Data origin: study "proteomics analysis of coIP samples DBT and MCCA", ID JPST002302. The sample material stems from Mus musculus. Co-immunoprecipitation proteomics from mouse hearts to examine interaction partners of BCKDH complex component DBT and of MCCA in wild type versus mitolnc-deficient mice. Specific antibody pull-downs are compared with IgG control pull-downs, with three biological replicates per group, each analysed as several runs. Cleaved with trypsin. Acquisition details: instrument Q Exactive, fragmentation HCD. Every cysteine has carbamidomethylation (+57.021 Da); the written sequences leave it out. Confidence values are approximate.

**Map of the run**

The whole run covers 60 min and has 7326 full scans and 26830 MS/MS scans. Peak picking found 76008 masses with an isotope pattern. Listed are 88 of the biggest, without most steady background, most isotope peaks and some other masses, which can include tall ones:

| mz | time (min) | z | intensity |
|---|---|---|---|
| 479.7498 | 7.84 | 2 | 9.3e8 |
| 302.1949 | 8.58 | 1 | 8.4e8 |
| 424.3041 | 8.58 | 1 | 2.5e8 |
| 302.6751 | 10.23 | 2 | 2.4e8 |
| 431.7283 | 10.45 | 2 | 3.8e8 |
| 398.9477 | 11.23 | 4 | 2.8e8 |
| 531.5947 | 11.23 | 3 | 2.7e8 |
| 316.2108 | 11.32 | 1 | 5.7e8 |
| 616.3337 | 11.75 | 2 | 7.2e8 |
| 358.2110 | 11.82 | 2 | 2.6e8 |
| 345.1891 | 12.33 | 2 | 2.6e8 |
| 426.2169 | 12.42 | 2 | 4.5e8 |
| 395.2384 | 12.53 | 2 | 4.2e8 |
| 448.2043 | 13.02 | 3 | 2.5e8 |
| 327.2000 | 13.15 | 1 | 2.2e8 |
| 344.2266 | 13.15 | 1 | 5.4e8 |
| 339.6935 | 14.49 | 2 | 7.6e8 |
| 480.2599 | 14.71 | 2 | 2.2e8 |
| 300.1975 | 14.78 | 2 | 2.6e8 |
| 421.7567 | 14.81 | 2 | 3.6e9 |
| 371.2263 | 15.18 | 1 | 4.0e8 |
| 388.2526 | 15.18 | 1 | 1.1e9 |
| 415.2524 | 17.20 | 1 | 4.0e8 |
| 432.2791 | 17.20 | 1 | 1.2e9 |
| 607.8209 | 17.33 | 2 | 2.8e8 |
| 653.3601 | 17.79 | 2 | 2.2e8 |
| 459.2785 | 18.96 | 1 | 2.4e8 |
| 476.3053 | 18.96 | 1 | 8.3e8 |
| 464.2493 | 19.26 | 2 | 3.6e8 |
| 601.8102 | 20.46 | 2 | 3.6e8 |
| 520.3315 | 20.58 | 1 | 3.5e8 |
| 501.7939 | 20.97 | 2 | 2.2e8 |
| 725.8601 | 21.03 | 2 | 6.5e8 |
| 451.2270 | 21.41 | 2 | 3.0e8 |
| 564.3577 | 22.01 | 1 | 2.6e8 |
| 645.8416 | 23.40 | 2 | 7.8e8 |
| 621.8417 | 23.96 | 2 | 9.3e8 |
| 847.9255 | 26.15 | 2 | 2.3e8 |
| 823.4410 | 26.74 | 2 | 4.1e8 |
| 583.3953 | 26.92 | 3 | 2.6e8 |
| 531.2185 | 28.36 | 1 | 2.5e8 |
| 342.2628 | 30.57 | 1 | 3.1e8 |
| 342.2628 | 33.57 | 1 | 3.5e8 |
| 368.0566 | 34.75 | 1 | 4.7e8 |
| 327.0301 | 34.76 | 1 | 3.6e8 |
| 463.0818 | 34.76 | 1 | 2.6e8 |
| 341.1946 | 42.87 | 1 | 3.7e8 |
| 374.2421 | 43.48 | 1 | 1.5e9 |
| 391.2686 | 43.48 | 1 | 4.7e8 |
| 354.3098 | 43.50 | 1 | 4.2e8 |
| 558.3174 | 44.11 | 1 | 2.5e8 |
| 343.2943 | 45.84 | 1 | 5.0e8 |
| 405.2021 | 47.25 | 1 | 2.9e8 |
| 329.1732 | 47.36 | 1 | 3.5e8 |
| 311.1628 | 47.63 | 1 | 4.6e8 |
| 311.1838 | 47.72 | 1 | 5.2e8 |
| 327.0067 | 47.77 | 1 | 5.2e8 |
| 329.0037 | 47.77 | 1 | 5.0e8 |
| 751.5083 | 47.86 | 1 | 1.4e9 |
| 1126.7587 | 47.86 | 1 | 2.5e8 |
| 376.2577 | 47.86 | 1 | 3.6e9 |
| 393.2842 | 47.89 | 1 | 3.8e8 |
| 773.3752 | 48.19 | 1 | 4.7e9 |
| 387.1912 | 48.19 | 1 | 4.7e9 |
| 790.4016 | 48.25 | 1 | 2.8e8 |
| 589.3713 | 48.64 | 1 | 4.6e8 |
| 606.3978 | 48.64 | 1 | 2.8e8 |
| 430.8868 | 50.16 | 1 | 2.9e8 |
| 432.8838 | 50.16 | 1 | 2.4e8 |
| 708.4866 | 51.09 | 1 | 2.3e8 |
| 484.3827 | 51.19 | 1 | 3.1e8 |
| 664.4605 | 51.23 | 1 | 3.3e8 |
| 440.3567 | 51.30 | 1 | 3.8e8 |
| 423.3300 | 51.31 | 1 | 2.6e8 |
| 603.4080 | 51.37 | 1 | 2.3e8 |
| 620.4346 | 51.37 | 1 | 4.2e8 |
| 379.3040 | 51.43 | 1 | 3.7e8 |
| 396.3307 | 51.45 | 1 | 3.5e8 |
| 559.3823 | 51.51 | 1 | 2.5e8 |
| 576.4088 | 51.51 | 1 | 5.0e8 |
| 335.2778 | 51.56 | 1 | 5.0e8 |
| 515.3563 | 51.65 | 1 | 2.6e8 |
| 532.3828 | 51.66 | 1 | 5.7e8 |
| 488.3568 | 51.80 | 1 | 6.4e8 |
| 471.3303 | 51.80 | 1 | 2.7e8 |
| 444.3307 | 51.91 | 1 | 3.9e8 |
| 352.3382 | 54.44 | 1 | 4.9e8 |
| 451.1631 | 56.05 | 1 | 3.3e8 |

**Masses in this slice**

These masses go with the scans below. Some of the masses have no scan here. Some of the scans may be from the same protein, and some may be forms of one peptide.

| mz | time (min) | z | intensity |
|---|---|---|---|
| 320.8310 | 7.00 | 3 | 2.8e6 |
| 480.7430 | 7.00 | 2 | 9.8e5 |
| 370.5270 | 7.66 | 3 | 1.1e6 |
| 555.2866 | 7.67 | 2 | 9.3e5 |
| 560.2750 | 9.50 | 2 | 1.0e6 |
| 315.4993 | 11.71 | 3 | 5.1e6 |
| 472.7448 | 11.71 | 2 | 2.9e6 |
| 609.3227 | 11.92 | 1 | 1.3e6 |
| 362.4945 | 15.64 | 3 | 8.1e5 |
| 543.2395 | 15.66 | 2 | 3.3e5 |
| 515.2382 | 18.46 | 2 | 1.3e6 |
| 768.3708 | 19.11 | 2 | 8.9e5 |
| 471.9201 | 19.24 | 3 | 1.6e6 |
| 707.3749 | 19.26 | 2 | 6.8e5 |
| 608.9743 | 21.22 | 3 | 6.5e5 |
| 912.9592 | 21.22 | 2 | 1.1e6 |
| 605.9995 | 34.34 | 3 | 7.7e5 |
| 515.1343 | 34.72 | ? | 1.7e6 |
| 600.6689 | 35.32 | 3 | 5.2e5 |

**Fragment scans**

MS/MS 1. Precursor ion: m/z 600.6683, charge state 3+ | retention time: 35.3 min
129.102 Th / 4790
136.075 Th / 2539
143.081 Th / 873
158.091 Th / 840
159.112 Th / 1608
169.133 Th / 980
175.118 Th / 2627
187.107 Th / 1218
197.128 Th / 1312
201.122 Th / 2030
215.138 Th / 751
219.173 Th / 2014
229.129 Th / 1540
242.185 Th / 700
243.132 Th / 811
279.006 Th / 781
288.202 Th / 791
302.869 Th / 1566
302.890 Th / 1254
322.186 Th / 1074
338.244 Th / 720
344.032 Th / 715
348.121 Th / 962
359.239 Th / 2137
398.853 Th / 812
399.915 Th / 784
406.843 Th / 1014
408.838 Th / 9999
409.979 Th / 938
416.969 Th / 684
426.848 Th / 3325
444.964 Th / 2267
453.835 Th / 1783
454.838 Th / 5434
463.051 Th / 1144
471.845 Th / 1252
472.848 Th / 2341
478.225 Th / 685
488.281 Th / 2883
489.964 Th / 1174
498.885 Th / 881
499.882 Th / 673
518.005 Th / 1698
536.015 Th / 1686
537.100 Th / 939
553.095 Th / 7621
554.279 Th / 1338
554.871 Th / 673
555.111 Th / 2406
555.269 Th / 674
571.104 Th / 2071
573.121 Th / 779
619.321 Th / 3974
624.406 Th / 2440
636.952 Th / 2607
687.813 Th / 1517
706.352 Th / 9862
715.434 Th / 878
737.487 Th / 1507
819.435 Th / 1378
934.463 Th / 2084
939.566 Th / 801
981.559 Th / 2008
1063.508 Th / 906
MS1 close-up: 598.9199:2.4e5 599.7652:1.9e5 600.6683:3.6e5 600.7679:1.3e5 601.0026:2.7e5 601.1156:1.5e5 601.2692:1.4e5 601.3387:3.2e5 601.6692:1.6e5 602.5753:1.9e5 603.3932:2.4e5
Matched peaks: y6 = 706.352 | y5 = 619.321 | y4 = 488.281 | y1 = 175.118 | b6 = 624.406 | y3 = 359.239 | y8 = 934.463 | b9 = 981.559 | a2 = 159.112 | y2-NH3 = 229.129 | b7 = 737.487 | y7 = 819.435 | internal PVIED = 554.279 | b2 = 187.107 | internal SME = 348.121 | y9 = 1063.508 | y1-NH3 = 158.091
Leading candidate: VSLKPVIEDLSMELAR
Confidence: almost certain, 99%
From: Nebulette (Nebl, B7ZCI2)

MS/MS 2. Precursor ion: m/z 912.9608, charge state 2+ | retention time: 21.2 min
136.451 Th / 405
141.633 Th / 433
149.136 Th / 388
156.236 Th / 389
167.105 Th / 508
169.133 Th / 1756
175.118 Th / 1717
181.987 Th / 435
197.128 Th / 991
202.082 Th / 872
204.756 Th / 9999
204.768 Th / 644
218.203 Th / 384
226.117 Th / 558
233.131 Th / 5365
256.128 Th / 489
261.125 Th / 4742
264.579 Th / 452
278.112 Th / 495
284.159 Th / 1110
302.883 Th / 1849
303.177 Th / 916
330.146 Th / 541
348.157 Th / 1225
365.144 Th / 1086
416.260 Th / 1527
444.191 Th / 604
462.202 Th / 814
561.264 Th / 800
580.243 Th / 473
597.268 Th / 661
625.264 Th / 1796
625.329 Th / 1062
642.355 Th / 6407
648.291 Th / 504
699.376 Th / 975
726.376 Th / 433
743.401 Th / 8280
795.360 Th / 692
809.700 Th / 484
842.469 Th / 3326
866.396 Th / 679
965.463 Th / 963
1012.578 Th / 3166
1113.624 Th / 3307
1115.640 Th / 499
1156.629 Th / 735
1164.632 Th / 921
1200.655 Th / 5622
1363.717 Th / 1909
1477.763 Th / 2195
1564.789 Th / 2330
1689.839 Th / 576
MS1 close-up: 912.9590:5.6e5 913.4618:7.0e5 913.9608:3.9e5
Matched peaks: y6 = 743.401 | y5 = 642.355 | y11 = 1200.655 | a2 = 233.131 | b2 = 261.125 | y7 = 842.469 | y10 = 1113.624 | y9 = 1012.578 | y14 = 1564.789 | y13 = 1477.763 | y12 = 1363.717 | b5 = 625.264 | y1 = 175.118 | y3 = 416.260 | b3 = 348.157 | b3-CH4SO = 284.159 | internal SNY = 365.144 | y5-NH3 = 625.329 | b2-CH4SO = 197.128 | y2 = 303.177 | internal SN = 202.082 | b4 = 462.202 | b5-CH4SO = 561.264 | a5 = 597.268 | b4-H2O = 444.191 | b3-H2O = 330.146 | internal NY = 278.112 | y6-NH3 = 726.376
Leading candidate: M(ox)LSNYSTVAVTPEIQR
Confidence: almost certain, 99%
From: Nebulette (Nebl, B7ZCI2)

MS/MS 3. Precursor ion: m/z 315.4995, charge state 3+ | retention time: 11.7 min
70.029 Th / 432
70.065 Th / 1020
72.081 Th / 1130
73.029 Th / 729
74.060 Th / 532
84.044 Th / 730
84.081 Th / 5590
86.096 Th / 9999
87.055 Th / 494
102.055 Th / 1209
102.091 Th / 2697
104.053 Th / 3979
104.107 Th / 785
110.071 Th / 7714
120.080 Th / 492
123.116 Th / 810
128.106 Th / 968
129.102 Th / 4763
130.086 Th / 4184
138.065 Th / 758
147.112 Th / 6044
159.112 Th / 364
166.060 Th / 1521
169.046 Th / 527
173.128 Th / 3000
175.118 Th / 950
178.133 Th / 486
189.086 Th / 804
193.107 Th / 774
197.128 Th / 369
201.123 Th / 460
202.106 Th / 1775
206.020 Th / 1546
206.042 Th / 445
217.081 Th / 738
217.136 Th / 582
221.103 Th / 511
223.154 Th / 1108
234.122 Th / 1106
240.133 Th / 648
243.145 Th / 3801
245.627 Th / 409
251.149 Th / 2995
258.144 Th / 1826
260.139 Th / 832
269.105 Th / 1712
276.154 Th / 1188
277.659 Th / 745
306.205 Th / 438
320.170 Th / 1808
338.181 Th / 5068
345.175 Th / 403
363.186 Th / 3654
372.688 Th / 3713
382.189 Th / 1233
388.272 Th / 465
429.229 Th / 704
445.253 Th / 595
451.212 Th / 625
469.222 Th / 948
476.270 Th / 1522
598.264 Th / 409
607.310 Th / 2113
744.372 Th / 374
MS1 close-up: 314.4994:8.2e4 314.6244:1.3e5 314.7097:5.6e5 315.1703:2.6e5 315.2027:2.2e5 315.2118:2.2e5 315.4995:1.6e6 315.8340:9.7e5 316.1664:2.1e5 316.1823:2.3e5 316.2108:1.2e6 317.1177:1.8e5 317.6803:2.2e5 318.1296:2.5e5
Matched peaks: Imm-L/I = 86.096 | Imm-H = 110.071 | y1 = 147.112 | Imm-K-NH3 = 84.081 | b3 = 338.181 | y1-H2O = 129.102 | y1-NH3 = 130.086 | Imm-M = 104.053 | y6²⁺ = 372.688 | y3 = 363.186 | a2 = 173.128 | internal LH = 251.149 | y5 = 607.310 | y2-H2O = 258.144 | b3-H2O = 320.170 | internal HM = 269.105 | y4 = 476.270 | internal LHM = 382.189 | Imm-E = 102.055 | y2 = 276.154 | internal LH-CO = 223.154 | b4 = 469.222 | internal SE-CO = 189.086 | internal SE = 217.081 | Imm-E-H2O = 84.044 | y7²⁺ = 429.229 | b4-H2O = 451.212 | y1²⁺ = 74.060 | b2 = 201.123 | y3-H2O = 345.175 | y6 = 744.372
Leading candidate: SLHMLSEK
Confidence: almost certain, 99%
From: Nebulette (Nebl, B7ZCI2)

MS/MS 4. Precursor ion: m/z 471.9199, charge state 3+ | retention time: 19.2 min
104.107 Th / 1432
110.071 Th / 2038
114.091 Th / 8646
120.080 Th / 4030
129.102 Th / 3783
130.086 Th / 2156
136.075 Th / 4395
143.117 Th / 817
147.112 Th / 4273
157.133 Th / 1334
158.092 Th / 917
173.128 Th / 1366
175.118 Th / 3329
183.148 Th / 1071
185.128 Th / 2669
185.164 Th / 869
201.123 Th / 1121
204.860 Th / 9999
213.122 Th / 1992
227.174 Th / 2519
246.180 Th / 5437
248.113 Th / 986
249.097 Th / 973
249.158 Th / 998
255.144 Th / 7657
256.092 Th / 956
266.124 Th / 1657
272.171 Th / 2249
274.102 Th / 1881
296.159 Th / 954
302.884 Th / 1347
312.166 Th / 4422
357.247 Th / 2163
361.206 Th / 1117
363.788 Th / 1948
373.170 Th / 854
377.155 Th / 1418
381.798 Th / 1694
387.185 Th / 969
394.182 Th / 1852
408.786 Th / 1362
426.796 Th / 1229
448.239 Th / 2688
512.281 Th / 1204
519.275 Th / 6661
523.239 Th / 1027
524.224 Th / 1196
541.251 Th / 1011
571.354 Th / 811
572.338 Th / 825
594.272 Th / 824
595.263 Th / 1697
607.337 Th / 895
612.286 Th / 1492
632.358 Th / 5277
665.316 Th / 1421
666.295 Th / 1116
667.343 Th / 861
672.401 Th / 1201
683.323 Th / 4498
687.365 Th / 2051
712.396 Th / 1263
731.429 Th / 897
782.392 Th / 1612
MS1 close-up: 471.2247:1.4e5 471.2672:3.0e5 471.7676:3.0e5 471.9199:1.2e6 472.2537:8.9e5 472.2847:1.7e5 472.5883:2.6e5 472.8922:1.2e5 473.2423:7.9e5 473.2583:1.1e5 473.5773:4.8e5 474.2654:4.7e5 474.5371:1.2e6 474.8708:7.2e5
Matched peaks: y5 = 519.275 | y2 = 246.180 | y6 = 632.358 | b6 = 683.323 | y1 = 147.112 | Imm-F = 120.080 | y1-H2O = 129.102 | y4 = 448.239 | y1-NH3 = 130.086 | Imm-H = 110.071 | internal ASD = 274.102 | b3 = 394.182 | b5-NH3 = 595.263 | b2 = 266.124 | b7 = 782.392 | b5 = 612.286 | b6-H2O = 665.316 | b3-NH3 = 377.155 | b4-NH3 = 524.224 | y3 = 361.206 | b6-NH3 = 666.295 | b4-H2O = 523.239 | b4 = 541.251 | b2-H2O = 248.113 | b2-NH3 = 249.097 | internal LASD = 387.185 | internal ASD-H2O = 256.092 | y7 = 731.429 | internal ASDV = 373.170 | b5-H2O = 594.272
Leading candidate: QHQFAAVLASDVK
Confidence: almost certain, 99%
From: Nebulette (Nebl, B7ZCI2)

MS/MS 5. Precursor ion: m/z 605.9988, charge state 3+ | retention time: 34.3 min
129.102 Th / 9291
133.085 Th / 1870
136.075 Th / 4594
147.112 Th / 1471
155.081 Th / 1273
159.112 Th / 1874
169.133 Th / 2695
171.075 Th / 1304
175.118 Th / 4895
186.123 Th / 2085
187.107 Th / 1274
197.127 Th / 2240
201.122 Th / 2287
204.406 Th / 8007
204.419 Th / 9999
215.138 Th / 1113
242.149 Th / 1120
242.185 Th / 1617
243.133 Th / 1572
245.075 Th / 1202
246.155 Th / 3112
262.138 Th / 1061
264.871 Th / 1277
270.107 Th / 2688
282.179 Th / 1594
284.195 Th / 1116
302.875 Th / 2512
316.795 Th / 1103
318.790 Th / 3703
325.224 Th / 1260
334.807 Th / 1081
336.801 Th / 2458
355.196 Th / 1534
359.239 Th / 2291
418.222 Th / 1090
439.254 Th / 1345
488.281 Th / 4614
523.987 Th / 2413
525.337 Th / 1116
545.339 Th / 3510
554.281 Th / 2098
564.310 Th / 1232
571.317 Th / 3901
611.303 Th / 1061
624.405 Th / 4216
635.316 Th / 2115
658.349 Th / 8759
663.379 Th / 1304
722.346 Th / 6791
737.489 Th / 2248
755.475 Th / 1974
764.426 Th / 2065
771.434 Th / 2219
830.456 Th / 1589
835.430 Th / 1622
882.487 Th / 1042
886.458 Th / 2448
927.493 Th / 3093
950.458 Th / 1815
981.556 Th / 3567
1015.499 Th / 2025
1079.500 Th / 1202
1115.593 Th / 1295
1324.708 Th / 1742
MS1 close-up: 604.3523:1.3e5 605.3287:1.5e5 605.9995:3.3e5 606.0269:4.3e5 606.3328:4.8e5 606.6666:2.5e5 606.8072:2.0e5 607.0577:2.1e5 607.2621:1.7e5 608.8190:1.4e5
Against scan 1, the neutral mass is about 15.99 Da heavier. The peaks in common include that scan's b2, b6, b7, b9, y1, y3 and y4. Moved by the same mass: that scan's y5 to 635.316, y6 to 722.346, y7 to 835.430, y8 to 950.458, y9 to 1079.500.
Matched peaks: y6-CH4SO = 658.349 | y6 = 722.346 | y1 = 175.118 | y4 = 488.281 | b6 = 624.405 | y5-CH4SO = 571.317 | b9 = 981.556 | y2 = 246.155 | y8-CH4SO = 886.458 | y3 = 359.239 | b7 = 737.489 | y7-CH4SO = 771.434 | y5 = 635.316 | internal PVIED = 554.281 | y9-CH4SO = 1015.499 | a2 = 159.112 | y8 = 950.458 | y12-CH4SO = 1324.708 | y7 = 835.430 | b3-H2O = 282.179 | internal PVIE = 439.254 | b2 = 187.107 | internal KPV = 325.224 | y9 = 1079.500 | b5 = 525.337 | y7²⁺ = 418.222
Leading candidate: VSLKPVIEDLSM(ox)ELAR
Confidence: almost certain, 99%
From: Nebulette (Nebl, B7ZCI2)

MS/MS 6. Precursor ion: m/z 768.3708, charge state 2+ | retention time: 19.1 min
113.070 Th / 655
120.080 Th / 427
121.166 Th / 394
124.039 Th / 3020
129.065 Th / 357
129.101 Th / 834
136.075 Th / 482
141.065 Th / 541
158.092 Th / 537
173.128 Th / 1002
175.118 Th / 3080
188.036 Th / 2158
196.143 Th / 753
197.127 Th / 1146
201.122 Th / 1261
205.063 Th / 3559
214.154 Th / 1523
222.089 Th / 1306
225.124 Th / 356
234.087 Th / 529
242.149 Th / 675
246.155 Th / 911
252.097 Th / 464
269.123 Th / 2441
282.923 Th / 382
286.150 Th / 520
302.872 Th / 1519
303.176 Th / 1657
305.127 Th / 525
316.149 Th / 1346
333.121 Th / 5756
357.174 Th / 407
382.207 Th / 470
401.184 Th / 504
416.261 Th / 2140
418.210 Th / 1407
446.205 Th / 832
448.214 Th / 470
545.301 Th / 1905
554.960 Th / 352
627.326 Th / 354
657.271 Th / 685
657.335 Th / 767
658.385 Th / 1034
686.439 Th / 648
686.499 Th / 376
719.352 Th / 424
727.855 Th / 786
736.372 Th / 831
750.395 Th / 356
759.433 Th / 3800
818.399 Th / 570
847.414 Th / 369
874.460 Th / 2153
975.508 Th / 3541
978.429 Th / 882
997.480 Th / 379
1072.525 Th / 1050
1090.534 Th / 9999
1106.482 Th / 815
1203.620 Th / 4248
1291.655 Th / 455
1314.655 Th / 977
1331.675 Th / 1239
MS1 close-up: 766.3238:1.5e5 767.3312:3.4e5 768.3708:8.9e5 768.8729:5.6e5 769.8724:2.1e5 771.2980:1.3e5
Matched peaks: y9 = 1090.534 | b3 = 333.121 | y10 = 1203.620 | y6 = 759.433 | b2 = 205.063 | y8 = 975.508 | y1 = 175.118 | b3-CH4SO = 269.123 | y7 = 874.460 | y3 = 416.261 | y4 = 545.301 | y2 = 303.176 | internal QI-CO = 214.154 | a4 = 418.210 | y11 = 1331.675 | y9-H2O = 1072.525 | y5 = 658.385 | y11-NH3 = 1314.655 | b4 = 446.205 | precursor-CH4SO²⁺ = 736.372 | y11-H2O²⁺ = 657.335 | internal QI = 242.149 | b2-CH4SO = 141.065 | y1-NH3 = 158.092 | a3 = 305.127 | y2-NH3 = 286.150 | b4-CH4SO = 382.207 | internal QID = 357.174
Leading candidate: GM(ox)QIDTDTLEIQR
Confidence: almost certain, 99%
From: Nebulette (Nebl, B7ZCI2)
Looks chimeric with: SLDIQCEQLSDAR (2+, m/z 767.86): b2 = 201.122 | y2 = 246.155 | b3 = 316.149 | y4 = 448.214 | y7 = 818.399 | y8 = 978.429 | y9 = 1106.482

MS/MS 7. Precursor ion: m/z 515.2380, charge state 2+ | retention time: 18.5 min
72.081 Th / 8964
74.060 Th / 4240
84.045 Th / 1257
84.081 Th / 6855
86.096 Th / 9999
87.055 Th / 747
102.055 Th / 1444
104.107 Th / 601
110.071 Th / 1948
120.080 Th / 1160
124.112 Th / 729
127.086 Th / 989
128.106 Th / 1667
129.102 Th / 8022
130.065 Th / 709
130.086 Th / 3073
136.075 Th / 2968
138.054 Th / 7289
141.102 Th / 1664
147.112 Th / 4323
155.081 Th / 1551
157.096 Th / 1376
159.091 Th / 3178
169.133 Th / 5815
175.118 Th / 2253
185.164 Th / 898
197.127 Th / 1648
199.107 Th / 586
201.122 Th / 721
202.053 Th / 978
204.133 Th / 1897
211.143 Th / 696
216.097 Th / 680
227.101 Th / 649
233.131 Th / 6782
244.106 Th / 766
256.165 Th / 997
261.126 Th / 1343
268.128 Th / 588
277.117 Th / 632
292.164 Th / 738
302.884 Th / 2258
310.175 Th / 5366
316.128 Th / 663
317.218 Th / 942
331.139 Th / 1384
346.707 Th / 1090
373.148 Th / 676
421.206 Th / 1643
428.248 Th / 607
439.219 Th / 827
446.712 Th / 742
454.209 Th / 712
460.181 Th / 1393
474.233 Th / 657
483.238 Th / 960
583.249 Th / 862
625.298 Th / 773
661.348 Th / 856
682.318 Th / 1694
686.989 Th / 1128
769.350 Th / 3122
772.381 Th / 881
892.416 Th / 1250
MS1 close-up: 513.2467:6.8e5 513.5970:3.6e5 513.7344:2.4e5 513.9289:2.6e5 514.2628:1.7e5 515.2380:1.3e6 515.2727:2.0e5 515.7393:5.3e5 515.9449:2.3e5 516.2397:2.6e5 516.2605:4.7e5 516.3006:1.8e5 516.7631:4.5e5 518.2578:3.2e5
Matched peaks: Imm-L/I = 86.096 | y1-H2O = 129.102 | Imm-K-NH3 = 84.081 | a2 = 233.131 | y2 = 310.175 | y1 = 147.112 | Imm-W = 159.091 | y6 = 769.350 | y1-NH3 = 130.086 | Imm-Y = 136.075 | y5 = 682.318 | b2-CH4SO = 197.127 | y3-H2O = 421.206 | Imm-E = 102.055 | internal SGWE = 460.181 | internal SGW = 331.139 | b2 = 261.126 | Imm-E-H2O = 84.045 | precursor-CH4SO²⁺ = 483.238 | y3 = 439.219 | y4 = 625.298 | y2-H2O = 292.164 | internal GWE = 373.148
Leading candidate: M(ox)LSGWEYK
Confidence: almost certain, 99%
From: Nebulette (Nebl, B7ZCI2)

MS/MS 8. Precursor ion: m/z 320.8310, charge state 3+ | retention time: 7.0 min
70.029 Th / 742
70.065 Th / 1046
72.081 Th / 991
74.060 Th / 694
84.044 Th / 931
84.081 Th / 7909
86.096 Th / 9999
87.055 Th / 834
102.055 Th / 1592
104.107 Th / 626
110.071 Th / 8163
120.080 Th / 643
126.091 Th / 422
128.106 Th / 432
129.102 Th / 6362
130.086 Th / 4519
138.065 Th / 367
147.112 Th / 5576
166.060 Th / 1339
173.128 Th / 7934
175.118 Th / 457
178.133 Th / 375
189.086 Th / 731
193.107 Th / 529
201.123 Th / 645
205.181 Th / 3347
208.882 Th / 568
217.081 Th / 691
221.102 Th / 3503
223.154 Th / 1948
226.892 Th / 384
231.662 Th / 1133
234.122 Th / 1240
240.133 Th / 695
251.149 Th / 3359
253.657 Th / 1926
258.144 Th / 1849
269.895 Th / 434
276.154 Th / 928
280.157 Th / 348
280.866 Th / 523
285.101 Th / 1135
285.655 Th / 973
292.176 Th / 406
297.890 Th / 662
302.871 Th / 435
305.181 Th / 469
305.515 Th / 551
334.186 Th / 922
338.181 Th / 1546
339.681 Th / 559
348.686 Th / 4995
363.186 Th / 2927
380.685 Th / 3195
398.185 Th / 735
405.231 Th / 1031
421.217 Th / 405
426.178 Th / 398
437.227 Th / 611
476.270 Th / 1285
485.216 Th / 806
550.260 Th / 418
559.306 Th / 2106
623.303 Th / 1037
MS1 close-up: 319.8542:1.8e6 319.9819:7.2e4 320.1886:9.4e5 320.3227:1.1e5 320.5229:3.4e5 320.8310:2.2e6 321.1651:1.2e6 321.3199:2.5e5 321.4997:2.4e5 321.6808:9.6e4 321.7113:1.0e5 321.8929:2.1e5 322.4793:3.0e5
Relative to scan 3, this peptide measures about 15.99 Da heavier. Recurring here: scan 3's b2, b3, y1, y1²⁺, y2, y3 and y4. Shifted by that mass, divided by the ion's charge: that scan's b4 to 485.216, y5 to 623.303, y6²⁺ to 380.685, y7²⁺ to 437.227.
Matched peaks: Imm-L/I = 86.096 | Imm-H = 110.071 | a2 = 173.128 | Imm-K-NH3 = 84.081 | y1-H2O = 129.102 | y1 = 147.112 | y6-CH4SO²⁺ = 348.686 | y1-NH3 = 130.086 | internal LH = 251.149 | y6²⁺ = 380.685 | y3 = 363.186 | y5-CH4SO = 559.306 | internal LH-CO = 223.154 | y2-H2O = 258.144 | Imm-E = 102.055 | b3 = 338.181 | y4 = 476.270 | internal HM(ox) = 285.101 | y5 = 623.303 | y7-CH4SO²⁺ = 405.231 | Imm-E-H2O = 84.044 | y2 = 276.154 | b4 = 485.216 | internal LHM(ox) = 398.185 | internal SE-CO = 189.086 | y1²⁺ = 74.060 | internal SE = 217.081 | b2 = 201.123 | y7²⁺ = 437.227 | b4-CH4SO = 421.217
Leading candidate: SLHM(ox)LSEK
Confidence: almost certain, 99%
From: Nebulette (Nebl, B7ZCI2)

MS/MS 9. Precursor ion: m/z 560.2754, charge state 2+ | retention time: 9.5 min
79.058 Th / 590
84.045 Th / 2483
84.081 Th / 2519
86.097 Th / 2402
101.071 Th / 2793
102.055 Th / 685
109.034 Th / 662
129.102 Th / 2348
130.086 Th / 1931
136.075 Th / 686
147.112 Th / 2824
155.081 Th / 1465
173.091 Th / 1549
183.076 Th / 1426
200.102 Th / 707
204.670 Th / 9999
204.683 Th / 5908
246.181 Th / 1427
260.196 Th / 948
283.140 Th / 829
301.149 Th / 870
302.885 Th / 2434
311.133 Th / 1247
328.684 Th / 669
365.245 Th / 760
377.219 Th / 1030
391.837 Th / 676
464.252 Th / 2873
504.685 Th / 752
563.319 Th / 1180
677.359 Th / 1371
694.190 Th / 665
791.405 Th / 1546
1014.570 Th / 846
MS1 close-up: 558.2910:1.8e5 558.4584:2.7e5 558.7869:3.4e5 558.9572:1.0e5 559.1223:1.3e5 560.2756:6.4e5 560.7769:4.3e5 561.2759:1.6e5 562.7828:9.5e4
Matched peaks: y4 = 464.252 | y1 = 147.112 | Imm-Q = 101.071 | Imm-K-NH3 = 84.081 | Imm-E-H2O = 84.045 | y1-H2O = 129.102 | y1-NH3 = 130.086 | a2 = 173.091 | y7 = 791.405 | y2 = 246.181 | b2-H2O = 183.076 | y6 = 677.359 | b3-H2O = 311.133 | y5 = 563.319 | y3 = 377.219 | a3 = 301.149 | a1 = 102.055
Leading candidate: EAQNNVSMVK
Confidence: almost certain, 99%
From: Nebulette (Nebl, B7ZCI2)

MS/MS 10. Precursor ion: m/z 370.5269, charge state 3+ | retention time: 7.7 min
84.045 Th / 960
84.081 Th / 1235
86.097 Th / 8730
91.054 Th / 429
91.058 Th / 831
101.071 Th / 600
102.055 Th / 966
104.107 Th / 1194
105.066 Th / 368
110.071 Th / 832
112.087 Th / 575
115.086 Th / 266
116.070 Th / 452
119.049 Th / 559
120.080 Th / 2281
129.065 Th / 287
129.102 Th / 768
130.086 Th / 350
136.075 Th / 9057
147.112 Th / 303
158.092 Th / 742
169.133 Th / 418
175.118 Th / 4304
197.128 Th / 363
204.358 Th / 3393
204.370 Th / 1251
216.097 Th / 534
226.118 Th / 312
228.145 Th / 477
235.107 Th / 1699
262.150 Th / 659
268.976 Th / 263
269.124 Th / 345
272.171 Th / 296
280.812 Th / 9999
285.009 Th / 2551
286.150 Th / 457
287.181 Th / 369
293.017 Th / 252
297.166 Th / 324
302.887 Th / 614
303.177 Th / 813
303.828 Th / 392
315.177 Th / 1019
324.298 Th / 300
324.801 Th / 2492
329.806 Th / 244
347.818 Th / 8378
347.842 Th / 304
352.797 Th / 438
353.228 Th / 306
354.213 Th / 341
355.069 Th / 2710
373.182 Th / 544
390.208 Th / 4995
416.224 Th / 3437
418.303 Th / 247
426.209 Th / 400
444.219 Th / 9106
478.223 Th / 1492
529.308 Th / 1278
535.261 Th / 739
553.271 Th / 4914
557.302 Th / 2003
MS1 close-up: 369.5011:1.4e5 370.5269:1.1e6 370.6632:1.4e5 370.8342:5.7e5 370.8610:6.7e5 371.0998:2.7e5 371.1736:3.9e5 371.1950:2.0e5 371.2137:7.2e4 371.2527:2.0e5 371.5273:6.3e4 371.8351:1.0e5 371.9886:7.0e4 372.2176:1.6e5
Matched peaks: b4 = 444.219 | Imm-Y = 136.075 | Imm-L/I = 86.097 | y3 = 390.208 | y4 = 553.271 | y1 = 175.118 | a4 = 416.224 | b5 = 557.302 | a5 = 529.308 | b3 = 315.177 | Imm-E = 102.055 | Imm-E-H2O = 84.045 | y2 = 303.177 | b3²⁺ = 158.092 | y4-H2O = 535.261 | Imm-Q = 101.071 | Imm-R-NH3 = 112.087 | y3-NH3 = 373.182 | internal SQ = 216.097 | b2 = 228.145 | y2-NH3 = 286.150 | b4-H2O = 426.209 | a3 = 287.181 | b3-H2O = 297.166
Leading candidate: RASEIYSQR
Confidence: almost certain, 99%
From: Nebulette (Nebl, B7ZCI2)

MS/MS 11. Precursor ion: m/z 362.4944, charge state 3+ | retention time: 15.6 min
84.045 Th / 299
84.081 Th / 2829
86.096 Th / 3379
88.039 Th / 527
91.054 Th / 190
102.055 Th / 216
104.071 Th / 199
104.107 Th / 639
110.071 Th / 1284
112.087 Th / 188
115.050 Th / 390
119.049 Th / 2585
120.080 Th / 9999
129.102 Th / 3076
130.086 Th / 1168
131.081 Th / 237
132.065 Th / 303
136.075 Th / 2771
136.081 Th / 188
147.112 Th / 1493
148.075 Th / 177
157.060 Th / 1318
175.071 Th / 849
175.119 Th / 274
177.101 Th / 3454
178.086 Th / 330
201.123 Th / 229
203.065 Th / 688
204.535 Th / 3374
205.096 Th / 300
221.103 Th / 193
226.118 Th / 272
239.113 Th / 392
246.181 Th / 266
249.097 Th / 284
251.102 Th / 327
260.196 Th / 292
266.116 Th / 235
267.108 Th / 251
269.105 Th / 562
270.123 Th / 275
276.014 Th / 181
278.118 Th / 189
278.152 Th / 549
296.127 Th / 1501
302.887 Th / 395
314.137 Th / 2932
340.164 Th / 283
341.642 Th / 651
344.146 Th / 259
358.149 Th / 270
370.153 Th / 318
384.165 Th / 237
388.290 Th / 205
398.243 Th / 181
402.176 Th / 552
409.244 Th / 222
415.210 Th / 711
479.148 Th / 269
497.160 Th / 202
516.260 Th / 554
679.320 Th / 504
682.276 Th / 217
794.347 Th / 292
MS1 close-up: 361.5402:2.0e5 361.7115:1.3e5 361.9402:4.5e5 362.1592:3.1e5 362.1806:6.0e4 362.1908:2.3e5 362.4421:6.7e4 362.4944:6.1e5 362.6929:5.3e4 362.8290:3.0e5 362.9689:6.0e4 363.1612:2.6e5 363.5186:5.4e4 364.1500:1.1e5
Matched peaks: Imm-F = 120.080 | a2 = 177.101 | y1-H2O = 129.102 | Imm-K-NH3 = 84.081 | Imm-Y = 136.075 | y1 = 147.112 | Imm-H = 110.071 | y1-NH3 = 130.086 | internal SD-CO = 175.071 | y3 = 415.210 | internal SD = 203.065 | internal HM = 269.105 | y4 = 516.260 | internal YTH = 402.176 | y2 = 278.152 | Imm-D = 88.039 | y5 = 679.320 | internal TH = 239.113 | internal THM = 370.153 | b2 = 205.096 | y6 = 794.347 | y5²⁺ = 340.164 | internal YTH-H2O = 384.165 | internal TH-H2O = 221.103
Leading candidate: GFSDYTHMK
Confidence: almost certain, 99%
From: Nebulette (Nebl, B7ZCI2)

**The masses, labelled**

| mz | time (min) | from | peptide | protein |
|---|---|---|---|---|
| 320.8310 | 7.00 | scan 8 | SLHM(ox)LSEK | Nebl |
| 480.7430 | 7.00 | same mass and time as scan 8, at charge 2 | SLHM(ox)LSEK | Nebl |
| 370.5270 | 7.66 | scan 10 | RASEIYSQR | Nebl |
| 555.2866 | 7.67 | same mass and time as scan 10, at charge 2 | RASEIYSQR | Nebl |
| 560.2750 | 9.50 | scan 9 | EAQNNVSMVK | Nebl |
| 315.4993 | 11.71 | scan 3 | SLHMLSEK | Nebl |
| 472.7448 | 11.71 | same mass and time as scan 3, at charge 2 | SLHMLSEK | Nebl |
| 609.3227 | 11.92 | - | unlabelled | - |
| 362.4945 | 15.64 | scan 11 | GFSDYTHMK | Nebl |
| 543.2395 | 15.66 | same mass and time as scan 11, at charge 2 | GFSDYTHMK | Nebl |
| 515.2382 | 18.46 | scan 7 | M(ox)LSGWEYK | Nebl |
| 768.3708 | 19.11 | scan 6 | GM(ox)QIDTDTLEIQR | Nebl |
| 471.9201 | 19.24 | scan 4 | QHQFAAVLASDVK | Nebl |
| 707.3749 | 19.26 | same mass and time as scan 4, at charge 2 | QHQFAAVLASDVK | Nebl |
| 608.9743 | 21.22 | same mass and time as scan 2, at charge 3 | M(ox)LSNYSTVAVTPEIQR | Nebl |
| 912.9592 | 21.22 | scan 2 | M(ox)LSNYSTVAVTPEIQR | Nebl |
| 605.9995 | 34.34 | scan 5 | VSLKPVIEDLSM(ox)ELAR | Nebl |
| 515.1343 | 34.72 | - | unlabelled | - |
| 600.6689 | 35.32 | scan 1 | VSLKPVIEDLSMELAR | Nebl |

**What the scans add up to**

- Scans 1, 2, 3, 4, 5, 6, 7, 8, 9, 10 and 11: 9 peptides of Nebulette (Nebl, B7ZCI2). These scans cover residues 28-43, 135-143, 256-268, 298-305, 461-473, 550-558, 567-582, 775-784 and 865-872 of its 1014 residues.